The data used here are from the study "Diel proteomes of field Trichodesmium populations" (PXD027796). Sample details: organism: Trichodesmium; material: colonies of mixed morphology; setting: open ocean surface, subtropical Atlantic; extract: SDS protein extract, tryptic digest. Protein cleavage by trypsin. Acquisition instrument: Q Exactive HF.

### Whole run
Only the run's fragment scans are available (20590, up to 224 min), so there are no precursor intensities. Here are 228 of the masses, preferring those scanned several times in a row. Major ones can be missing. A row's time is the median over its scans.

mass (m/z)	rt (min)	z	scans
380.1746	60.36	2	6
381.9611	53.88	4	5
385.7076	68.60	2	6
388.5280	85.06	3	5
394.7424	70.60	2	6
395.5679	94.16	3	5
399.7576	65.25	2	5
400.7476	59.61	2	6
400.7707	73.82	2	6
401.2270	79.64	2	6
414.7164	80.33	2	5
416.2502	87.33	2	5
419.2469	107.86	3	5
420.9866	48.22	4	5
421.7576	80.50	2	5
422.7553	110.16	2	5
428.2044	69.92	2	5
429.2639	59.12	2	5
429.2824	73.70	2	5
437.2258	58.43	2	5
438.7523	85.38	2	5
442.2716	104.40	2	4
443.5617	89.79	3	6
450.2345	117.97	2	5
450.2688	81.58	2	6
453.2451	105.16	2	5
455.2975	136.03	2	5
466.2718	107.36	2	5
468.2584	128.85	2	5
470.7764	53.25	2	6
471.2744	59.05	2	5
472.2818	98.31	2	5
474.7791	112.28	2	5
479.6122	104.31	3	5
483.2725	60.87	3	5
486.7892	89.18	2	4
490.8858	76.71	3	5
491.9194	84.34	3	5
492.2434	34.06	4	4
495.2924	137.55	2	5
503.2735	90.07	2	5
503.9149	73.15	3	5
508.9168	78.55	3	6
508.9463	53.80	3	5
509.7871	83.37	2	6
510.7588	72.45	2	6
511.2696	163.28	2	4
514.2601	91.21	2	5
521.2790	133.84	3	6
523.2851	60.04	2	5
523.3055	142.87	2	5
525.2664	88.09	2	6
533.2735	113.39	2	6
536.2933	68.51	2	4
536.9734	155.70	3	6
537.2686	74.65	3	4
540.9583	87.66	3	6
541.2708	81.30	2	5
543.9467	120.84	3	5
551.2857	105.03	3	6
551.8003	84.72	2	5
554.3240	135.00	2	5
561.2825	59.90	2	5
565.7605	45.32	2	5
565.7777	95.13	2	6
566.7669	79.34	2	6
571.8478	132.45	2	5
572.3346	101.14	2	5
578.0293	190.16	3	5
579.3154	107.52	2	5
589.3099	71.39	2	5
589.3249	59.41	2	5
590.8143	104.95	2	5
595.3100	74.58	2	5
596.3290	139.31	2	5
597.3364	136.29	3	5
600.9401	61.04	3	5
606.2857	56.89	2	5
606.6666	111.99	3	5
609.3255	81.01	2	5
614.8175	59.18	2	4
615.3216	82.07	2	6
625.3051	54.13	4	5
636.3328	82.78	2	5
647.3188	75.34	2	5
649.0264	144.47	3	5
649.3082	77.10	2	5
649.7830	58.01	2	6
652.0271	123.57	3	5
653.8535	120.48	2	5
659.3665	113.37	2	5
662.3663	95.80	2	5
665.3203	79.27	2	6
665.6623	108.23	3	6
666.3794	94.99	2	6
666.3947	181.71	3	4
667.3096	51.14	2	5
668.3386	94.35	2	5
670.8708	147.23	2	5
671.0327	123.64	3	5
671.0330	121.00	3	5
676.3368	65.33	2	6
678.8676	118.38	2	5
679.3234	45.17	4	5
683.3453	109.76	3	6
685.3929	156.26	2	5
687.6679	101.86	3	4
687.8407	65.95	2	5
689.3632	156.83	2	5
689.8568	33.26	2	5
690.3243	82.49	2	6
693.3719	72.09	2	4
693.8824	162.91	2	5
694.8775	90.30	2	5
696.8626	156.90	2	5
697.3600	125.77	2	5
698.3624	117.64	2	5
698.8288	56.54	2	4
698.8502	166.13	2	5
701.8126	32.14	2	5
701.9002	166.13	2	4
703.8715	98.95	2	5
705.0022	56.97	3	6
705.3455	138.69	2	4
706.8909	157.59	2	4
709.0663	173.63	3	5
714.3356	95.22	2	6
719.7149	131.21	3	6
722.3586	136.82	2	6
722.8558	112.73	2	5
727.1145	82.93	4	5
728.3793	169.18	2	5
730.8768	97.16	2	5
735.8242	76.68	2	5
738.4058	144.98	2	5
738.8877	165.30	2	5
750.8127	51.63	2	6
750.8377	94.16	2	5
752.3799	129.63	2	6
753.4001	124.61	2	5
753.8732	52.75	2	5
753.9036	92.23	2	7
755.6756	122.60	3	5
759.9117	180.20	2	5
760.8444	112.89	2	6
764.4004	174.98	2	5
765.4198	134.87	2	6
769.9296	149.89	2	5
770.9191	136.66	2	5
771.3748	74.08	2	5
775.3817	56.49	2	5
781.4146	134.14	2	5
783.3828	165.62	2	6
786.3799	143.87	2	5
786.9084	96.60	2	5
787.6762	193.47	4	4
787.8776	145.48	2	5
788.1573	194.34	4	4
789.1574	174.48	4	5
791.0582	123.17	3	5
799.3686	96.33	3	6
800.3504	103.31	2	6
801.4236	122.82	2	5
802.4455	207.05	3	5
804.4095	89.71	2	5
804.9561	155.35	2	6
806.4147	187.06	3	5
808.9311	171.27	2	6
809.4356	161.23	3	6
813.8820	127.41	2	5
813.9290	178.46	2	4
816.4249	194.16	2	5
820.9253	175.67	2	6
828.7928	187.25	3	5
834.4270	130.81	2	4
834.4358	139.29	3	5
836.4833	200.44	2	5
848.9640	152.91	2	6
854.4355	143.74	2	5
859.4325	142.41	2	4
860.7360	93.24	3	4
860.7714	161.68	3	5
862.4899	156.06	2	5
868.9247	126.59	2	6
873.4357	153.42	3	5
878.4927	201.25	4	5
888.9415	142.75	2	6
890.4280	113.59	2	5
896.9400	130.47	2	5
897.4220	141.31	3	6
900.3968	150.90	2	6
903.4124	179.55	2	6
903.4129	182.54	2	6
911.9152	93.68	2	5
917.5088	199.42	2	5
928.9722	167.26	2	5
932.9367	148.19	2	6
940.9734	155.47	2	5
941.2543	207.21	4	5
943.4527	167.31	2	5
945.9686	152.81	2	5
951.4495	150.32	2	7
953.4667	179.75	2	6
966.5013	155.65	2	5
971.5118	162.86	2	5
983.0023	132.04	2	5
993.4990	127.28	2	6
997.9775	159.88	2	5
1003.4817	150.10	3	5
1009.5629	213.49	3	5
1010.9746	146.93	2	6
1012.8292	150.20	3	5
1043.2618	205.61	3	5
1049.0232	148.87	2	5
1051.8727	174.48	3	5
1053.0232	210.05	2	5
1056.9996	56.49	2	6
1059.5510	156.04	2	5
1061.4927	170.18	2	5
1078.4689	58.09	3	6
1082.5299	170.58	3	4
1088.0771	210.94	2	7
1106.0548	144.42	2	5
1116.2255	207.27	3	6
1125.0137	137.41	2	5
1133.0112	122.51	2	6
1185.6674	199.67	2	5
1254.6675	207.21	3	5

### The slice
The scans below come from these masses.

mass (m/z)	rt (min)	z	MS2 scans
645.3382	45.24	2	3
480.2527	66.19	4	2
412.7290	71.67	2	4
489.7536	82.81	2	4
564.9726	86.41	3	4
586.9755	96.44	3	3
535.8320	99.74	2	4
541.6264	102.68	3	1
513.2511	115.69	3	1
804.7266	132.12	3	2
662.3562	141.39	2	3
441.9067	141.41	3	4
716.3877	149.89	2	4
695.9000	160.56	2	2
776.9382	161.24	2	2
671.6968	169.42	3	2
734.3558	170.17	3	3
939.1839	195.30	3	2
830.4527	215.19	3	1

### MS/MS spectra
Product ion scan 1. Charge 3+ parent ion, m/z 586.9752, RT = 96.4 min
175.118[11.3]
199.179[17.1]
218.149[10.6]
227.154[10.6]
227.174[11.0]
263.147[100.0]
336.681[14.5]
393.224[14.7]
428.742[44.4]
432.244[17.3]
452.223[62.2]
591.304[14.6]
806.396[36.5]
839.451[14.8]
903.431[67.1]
ID: RRPDFIAPGGNAFGQR
Certainty: 90%
Not ruled out: none found
Ions assigned: 175.118 (y1), 806.396 (y8), 903.431 (y9), 452.223 (y9^2), 263.147 (b4^2), 336.681 (b5^2), 393.224 (b6^2), 428.742 (b7^2), 591.304 (b11^2), 839.451 (b7-NH3)

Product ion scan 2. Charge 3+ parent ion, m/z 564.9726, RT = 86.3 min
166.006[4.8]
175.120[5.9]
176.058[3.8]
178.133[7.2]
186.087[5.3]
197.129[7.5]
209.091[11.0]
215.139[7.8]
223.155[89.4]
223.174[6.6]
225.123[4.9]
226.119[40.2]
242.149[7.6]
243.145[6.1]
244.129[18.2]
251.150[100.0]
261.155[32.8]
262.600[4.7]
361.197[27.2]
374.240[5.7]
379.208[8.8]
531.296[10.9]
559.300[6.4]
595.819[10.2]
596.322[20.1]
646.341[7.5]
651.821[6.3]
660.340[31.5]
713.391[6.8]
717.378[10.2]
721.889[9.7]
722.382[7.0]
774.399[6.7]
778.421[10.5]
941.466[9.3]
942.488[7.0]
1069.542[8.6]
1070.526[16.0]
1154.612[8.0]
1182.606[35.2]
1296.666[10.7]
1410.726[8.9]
ID: not identified

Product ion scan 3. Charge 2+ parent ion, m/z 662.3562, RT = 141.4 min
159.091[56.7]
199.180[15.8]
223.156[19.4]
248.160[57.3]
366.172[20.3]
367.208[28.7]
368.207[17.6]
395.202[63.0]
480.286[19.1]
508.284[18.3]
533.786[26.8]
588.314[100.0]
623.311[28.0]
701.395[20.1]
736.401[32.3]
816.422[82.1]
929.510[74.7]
ID: ASVHIDLPGWTK
Certainty: 99%
Not ruled out: none found
Ions assigned: 248.160 (y2), 588.314 (y5), 701.395 (y6), 816.422 (y7), 929.510 (y8), 533.786 (y9^2), 395.202 (b4), 508.284 (b5), 623.311 (b6), 736.401 (b7), 367.208 (a4), 159.091 (immonium W)

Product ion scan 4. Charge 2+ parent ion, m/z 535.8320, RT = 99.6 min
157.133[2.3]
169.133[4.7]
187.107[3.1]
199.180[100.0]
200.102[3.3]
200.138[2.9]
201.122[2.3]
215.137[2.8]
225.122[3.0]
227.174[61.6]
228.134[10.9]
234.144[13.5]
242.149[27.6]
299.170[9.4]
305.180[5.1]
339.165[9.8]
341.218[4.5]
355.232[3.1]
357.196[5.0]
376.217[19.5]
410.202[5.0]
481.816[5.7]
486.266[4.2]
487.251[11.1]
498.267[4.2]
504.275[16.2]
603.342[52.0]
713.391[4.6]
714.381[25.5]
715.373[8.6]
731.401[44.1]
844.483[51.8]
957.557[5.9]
ID: LLLQVQAASK
Certainty: 99%
Not ruled out: none found
Ions assigned: 234.144 (y2), 305.180 (y3), 376.217 (y4), 504.275 (y5), 603.342 (y6), 731.401 (y7), 844.483 (y8), 227.174 (b2), 486.266 (y5-H2O), 487.251 (y5-NH3), 713.391 (y7-H2O), 714.381 (y7-NH3), 357.196 (y7-H2O^2), 199.180 (a2), 200.102 (QA internal), 200.138 (QV-CO internal), 228.134 (QV internal), 242.149 (LQ internal), 299.170 (VQA internal), 341.218 (LQV internal), 355.232 (LLQ internal)

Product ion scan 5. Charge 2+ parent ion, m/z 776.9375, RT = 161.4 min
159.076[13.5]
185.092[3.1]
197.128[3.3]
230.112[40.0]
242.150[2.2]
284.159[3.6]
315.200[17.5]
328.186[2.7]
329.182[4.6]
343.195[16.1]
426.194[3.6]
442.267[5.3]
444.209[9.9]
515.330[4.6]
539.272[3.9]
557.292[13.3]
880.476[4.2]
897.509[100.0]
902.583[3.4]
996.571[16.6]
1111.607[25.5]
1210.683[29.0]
ID: GTAIVDKPKAPNWR
Certainty: 65%
Not ruled out: none found
Ions assigned: 996.571 (y8), 1111.607 (y9), 1210.683 (y10), 159.076 (b2), 230.112 (b3), 343.195 (b4), 442.267 (b5), 557.292 (b6), 539.272 (b6-H2O), 315.200 (a4), 328.186 (IVD internal)

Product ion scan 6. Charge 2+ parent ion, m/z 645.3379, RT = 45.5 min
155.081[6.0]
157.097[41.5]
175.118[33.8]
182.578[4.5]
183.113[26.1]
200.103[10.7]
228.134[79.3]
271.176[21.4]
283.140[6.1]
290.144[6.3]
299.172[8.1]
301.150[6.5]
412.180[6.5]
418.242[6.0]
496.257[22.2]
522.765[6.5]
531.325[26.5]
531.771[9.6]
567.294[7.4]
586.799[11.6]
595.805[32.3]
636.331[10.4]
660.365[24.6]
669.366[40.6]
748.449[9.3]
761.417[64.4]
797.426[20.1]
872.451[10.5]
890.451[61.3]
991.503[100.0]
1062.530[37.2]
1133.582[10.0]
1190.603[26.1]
ID: VGAATETELKDR
Certainty: 99%
Not ruled out: none found
Ions assigned: 175.118 (y1), 290.144 (y2), 418.242 (y3), 531.325 (y4), 660.365 (y5), 761.417 (y6), 890.451 (y7), 991.503 (y8), 496.257 (y8^2), 1062.530 (y9), 531.771 (y9^2), 1133.582 (y10), 567.294 (y10^2), 1190.603 (y11), 595.805 (y11^2), 157.097 (b2), 228.134 (b3), 299.172 (b4), 522.765 (y9-H2O^2), 586.799 (y11-H2O^2), 271.176 (a4), 636.331 (parent-H2O^2), 200.103 (GAA internal), 301.150 (GAAT internal)

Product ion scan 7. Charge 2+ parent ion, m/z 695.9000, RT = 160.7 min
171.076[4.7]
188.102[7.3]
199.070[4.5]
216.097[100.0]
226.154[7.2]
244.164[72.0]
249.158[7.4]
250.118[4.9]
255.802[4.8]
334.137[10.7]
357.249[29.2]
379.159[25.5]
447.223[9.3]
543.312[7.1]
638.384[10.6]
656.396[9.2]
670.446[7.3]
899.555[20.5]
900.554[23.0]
ID: TNYLTQSLLLPK
Certainty: 99%
Not ruled out: none found
Ions assigned: 244.164 (y2), 357.249 (y3), 670.446 (y6), 899.555 (y8), 216.097 (b2), 379.159 (b3), 226.154 (y2-H2O), 199.070 (b2-NH3), 188.102 (a2), 900.554 (y8 M+1)

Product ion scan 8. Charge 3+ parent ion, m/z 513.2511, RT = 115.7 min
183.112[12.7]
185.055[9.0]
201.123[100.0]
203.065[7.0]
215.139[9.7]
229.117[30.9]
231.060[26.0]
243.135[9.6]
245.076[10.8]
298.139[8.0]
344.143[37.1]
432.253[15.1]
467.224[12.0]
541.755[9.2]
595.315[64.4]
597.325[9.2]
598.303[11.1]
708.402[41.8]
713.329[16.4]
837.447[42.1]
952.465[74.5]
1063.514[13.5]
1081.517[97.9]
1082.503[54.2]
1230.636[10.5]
ID: IDDIEDEIYREK
Certainty: 99%
Not ruled out: none found
Ions assigned: 432.253 (y3), 595.315 (y4), 708.402 (y5), 837.447 (y6), 952.465 (y7), 1081.517 (y8), 229.117 (b2), 344.143 (b3), 1063.514 (y8-H2O), 201.123 (a2), 203.065 (DD-CO internal), 215.139 (IE-CO internal), 231.060 (DD internal), 243.135 (IE internal), 245.076 (ED internal)

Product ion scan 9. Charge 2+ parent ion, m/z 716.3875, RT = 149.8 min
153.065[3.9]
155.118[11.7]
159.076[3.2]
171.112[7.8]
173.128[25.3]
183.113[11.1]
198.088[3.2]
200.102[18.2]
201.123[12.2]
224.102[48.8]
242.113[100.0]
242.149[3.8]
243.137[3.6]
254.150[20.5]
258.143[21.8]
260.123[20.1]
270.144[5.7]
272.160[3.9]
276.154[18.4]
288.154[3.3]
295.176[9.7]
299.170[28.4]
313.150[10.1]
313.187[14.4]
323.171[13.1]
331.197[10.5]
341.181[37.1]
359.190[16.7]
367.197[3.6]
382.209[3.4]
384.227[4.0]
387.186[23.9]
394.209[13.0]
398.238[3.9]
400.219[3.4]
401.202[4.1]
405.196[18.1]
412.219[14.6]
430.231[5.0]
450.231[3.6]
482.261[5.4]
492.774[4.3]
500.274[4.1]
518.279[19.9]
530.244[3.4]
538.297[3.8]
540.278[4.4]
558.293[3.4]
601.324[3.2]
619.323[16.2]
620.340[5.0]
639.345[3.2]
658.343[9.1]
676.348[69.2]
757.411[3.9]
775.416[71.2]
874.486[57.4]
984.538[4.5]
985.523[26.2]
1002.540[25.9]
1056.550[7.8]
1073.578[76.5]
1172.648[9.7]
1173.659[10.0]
ID: ASTVAQVVGTLEEK
Certainty: 99%
Not ruled out: none found
Ions assigned: 276.154 (y2), 405.196 (y3), 518.279 (y4), 619.323 (y5), 676.348 (y6), 775.416 (y7), 874.486 (y8), 1002.540 (y9), 1073.578 (y10), 1172.648 (y11), 159.076 (b2), 260.123 (b3), 359.190 (b4), 430.231 (b5), 258.143 (y2-H2O), 387.186 (y3-H2O), 500.274 (y4-H2O), 658.343 (y6-H2O), 757.411 (y7-H2O), 984.538 (y9-H2O), 985.523 (y9-NH3), 492.774 (y9-H2O^2), 1056.550 (y10-NH3), 242.113 (b3-H2O), 341.181 (b4-H2O), 412.219 (b5-H2O), 540.278 (b6-H2O), 639.345 (b7-H2O), 331.197 (a4), 171.112 (VA internal), 173.128 (TV-CO internal), 183.113 (TV-H2O internal), 200.102 (AQ internal), 201.123 (TV internal), 254.150 (TVA-H2O internal), 270.144 (STV-H2O internal), 272.160 (TVA internal), 288.154 (STV internal), 299.170 (VAQ internal), 398.238 (VAQV internal), 400.219 (TVAQ internal), 401.202 (GTLE internal), 1173.659 (y11 M+1)

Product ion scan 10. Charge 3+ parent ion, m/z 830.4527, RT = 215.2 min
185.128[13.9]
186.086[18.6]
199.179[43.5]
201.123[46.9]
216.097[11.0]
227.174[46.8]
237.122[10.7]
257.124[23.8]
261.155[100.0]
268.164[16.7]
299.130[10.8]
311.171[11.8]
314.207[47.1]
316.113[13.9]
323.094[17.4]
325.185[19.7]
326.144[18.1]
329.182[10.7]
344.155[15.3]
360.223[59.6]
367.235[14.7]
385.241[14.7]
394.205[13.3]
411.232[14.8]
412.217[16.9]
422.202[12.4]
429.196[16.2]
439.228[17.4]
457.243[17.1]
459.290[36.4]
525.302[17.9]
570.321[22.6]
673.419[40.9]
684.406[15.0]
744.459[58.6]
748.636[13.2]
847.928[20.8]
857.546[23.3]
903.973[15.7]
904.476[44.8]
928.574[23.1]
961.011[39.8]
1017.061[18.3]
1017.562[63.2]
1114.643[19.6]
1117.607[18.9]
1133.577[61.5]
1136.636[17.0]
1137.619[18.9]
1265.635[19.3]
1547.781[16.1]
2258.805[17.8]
ID: AGQSLLIIAEDIEGEALATLVVNK with a sodium ion in place of a proton (+21.982 Da); the site is not settled
Certainty: 90%
Not ruled out: none found
Ions assigned: 261.155 (y2), 360.223 (y3), 459.290 (y4), 673.419 (y6), 744.459 (y7), 857.546 (y8), 928.574 (y9), 1114.643 (y11), 903.973 (y17^2), 1017.061 (y19^2), 257.124 (b3), 344.155 (b4), 457.243 (b5), 570.321 (b6), 1133.577 (b11), 326.144 (b4-H2O), 439.228 (b5-H2O), 185.128 (IA internal), 186.086 (GQ internal), 199.179 (LL-CO internal), 201.123 (SL internal), 216.097 (QS internal), 227.174 (LL internal), 311.171 (QSL-H2O internal), 314.207 (SLL internal), 316.113 (EGE internal), 329.182 (QSL internal), 385.241 (ATLV internal), 429.196 (IEGE internal)

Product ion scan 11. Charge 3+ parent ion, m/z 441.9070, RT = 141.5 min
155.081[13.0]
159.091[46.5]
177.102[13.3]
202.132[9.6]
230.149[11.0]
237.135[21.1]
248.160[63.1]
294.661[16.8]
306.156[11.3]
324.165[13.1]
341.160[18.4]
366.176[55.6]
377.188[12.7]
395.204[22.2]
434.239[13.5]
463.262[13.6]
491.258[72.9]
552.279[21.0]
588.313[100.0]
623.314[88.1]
The same neutral mass as scan 3, in a different charge state and at about the same time. Recurring here: that scan's b4, b6, y2 and y5.
ID: ASVHIDLPGWTK
Certainty: 99%
Not ruled out: none found
Ions assigned: 248.160 (y2), 434.239 (y3), 491.258 (y4), 588.313 (y5), 294.661 (y5^2), 395.204 (b4), 623.314 (b6), 377.188 (b4-H2O), 230.149 (a3), 155.081 (PG internal), 237.135 (VH internal), 306.156 (SVH-H2O internal), 324.165 (SVH internal), 341.160 (PGW internal), 366.176 (HID internal), 159.091 (immonium W)

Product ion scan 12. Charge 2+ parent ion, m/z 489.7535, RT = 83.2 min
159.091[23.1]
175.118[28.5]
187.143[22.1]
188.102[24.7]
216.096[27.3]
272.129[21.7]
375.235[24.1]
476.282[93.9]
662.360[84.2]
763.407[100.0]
ID: NTTWTVSR[+14.0157]
Certainty: 75%
Not ruled out: none found
Ions assigned: 375.235 (y3), 476.282 (y4), 662.360 (y5), 763.407 (y6), 216.096 (b2), 188.102 (a2), 159.091 (immonium W)

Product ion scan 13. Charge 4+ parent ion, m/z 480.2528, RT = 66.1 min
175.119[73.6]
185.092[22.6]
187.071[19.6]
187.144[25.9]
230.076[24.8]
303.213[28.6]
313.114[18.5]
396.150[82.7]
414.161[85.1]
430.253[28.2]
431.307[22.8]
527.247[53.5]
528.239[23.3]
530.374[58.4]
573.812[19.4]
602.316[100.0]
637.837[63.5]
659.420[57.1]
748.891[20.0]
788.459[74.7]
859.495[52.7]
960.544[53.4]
ID: unidentified

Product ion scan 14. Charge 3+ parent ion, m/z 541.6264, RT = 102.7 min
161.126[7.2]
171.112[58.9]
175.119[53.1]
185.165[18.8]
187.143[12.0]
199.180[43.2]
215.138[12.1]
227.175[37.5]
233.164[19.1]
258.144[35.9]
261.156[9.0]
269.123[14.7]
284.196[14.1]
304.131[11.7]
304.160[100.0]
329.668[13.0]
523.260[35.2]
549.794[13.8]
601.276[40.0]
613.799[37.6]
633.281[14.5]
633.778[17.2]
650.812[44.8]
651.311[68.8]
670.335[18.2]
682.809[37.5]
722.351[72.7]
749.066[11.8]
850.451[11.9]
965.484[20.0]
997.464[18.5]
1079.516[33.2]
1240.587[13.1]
ID: AVILFNDKAQGYQR
Certainty: 99%
Not ruled out: none found
Ions assigned: 175.119 (y1), 523.260 (y4), 651.311 (y5), 722.351 (y6), 850.451 (y7), 965.484 (y8), 1079.516 (y9), 613.799 (y10^2), 670.335 (y11^2), 171.112 (b2), 284.196 (b3), 199.180 (IL-CO internal), 227.175 (IL internal)

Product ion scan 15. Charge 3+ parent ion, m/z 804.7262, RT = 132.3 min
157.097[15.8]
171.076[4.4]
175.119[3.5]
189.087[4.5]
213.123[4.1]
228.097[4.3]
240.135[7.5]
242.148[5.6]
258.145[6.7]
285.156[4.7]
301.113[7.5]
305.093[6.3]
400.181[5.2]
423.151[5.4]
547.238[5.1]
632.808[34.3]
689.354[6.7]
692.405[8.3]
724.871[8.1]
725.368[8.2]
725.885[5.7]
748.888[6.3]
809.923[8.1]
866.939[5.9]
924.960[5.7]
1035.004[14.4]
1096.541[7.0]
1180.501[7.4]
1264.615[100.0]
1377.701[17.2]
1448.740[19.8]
ID: WDSLGEYLALACSLEDIGNKSK
Certainty: 60%
Not ruled out: none found
Ions assigned: 1264.615 (y12), 632.808 (y12^2), 1377.701 (y13), 689.354 (y13^2), 1448.740 (y14), 724.871 (y14^2), 240.135 (SLG-H2O internal), 258.145 (SLG internal), 285.156 (IGN internal), 400.181 (DIGN internal), 725.368 (y14^2 M+1)

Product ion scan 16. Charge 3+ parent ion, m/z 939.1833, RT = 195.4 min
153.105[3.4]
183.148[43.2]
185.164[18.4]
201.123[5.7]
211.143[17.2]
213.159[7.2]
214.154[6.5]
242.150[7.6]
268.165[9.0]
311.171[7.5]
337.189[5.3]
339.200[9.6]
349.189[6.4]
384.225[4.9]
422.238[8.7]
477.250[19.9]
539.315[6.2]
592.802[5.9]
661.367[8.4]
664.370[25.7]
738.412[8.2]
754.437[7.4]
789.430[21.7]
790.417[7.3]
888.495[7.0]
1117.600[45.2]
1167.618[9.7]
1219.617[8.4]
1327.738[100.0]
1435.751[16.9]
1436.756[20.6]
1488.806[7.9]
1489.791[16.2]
ID: VLNGLKETYNSLGVPIGATVQAIQAMK
Certainty: 90%
Not ruled out: none found
Ions assigned: 349.189 (y3), 477.250 (y4), 661.367 (y6), 789.430 (y7), 888.495 (y8), 1117.600 (y11), 1327.738 (y13), 664.370 (y13^2), 213.159 (b2), 384.225 (b4), 754.437 (b7), 1219.617 (b11), 1488.806 (b14), 185.164 (a2), 183.148 (PI-CO internal), 201.123 (SL internal), 211.143 (PI internal), 214.154 (IQ-CO internal), 242.150 (IQ internal), 268.165 (PIG internal), 339.200 (PIGA internal), 539.315 (PIGATV internal)

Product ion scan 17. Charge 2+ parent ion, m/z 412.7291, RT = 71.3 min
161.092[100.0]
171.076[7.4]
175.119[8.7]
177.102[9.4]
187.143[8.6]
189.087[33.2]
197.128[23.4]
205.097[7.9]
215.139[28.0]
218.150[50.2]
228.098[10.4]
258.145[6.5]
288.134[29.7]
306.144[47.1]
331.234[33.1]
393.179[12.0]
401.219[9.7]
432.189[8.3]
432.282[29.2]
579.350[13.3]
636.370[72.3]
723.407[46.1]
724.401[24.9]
ID: TSGFTLAK
Certainty: 99%
Not ruled out: none found
Ions assigned: 218.150 (y2), 331.234 (y3), 432.282 (y4), 579.350 (y5), 636.370 (y6), 723.407 (y7), 189.087 (b2), 393.179 (b4), 171.076 (b2-H2O), 228.098 (b3-H2O), 161.092 (a2), 177.102 (GF-CO internal), 187.143 (TL-CO internal), 197.128 (TL-H2O internal), 205.097 (GF internal), 215.139 (TL internal), 288.134 (GFT-H2O internal), 306.144 (GFT internal)

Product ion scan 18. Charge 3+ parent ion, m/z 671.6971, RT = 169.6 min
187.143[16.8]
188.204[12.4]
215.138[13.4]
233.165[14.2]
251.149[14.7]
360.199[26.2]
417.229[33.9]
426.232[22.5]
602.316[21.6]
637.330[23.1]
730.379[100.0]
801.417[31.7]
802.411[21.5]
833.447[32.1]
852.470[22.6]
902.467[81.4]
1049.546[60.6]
ID: HLTPSTITLFTAGALEQGR
Certainty: 99%
Not ruled out: none found
Ions assigned: 360.199 (y3), 602.316 (y5), 730.379 (y7), 801.417 (y8), 902.467 (y9), 1049.546 (y10), 251.149 (b2), 637.330 (b6), 426.232 (b8^2), 833.447 (b8-H2O), 417.229 (b8-H2O^2), 187.143 (LT-CO internal), 215.138 (LT internal)

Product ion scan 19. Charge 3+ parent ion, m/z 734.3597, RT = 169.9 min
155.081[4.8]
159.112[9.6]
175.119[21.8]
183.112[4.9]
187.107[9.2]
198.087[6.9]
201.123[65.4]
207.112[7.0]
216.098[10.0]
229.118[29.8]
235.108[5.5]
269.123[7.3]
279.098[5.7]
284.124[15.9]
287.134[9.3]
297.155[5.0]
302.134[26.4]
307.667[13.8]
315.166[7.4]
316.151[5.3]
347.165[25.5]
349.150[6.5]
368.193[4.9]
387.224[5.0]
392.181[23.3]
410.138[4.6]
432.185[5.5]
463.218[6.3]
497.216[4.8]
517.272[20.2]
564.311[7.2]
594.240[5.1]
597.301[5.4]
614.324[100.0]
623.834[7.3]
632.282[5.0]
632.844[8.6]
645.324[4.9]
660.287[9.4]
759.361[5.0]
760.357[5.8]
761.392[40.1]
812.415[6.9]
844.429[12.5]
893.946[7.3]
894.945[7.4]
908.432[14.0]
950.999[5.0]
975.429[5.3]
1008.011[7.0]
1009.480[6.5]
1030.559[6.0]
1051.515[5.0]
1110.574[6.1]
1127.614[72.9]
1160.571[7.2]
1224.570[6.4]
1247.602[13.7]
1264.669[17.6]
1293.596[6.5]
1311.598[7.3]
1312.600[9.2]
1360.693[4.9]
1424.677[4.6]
ID: DLYSN[+0.9840]IVLSGGSTMFPGIGDR isolated at M+1
Certainty: 90%
Not ruled out: none found
Ions assigned: 175.119 (y1), 347.165 (y3), 517.272 (y5), 614.324 (y6), 307.667 (y6^2), 761.392 (y7), 229.118 (b2), 392.181 (b3), 594.240 (b5), 597.301 (y6-NH3), 201.123 (a2), 155.081 (PG internal), 315.166 (LSGG internal), 316.151 (SN[+0.9840]I internal)

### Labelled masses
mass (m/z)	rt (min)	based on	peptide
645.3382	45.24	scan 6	VGAATETELKDR
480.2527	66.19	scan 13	unassigned
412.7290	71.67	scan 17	TSGFTLAK
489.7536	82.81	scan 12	NTTWTVSR[+14.0157] (uncertain)
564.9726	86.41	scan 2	unassigned
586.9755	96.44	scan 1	RRPDFIAPGGNAFGQR
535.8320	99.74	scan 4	LLLQVQAASK
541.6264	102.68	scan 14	AVILFNDKAQGYQR
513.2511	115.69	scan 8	IDDIEDEIYREK
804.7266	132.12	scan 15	WDSLGEYLALACSLEDIGNKSK (uncertain)
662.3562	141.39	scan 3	ASVHIDLPGWTK
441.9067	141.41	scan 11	ASVHIDLPGWTK
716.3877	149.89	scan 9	ASTVAQVVGTLEEK
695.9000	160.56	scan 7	TNYLTQSLLLPK
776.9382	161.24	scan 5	GTAIVDKPKAPNWR (uncertain)
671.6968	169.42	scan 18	HLTPSTITLFTAGALEQGR
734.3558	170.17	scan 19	DLYSN[+0.9840]IVLSGGSTMFPGIGDR isolated at M+1
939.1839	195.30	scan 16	VLNGLKETYNSLGVPIGATVQAIQAMK
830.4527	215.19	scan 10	AGQSLLIIAEDIEGEALATLVVNK, carrying a sodium ion in place of a proton (+21.982 Da) at an undetermined site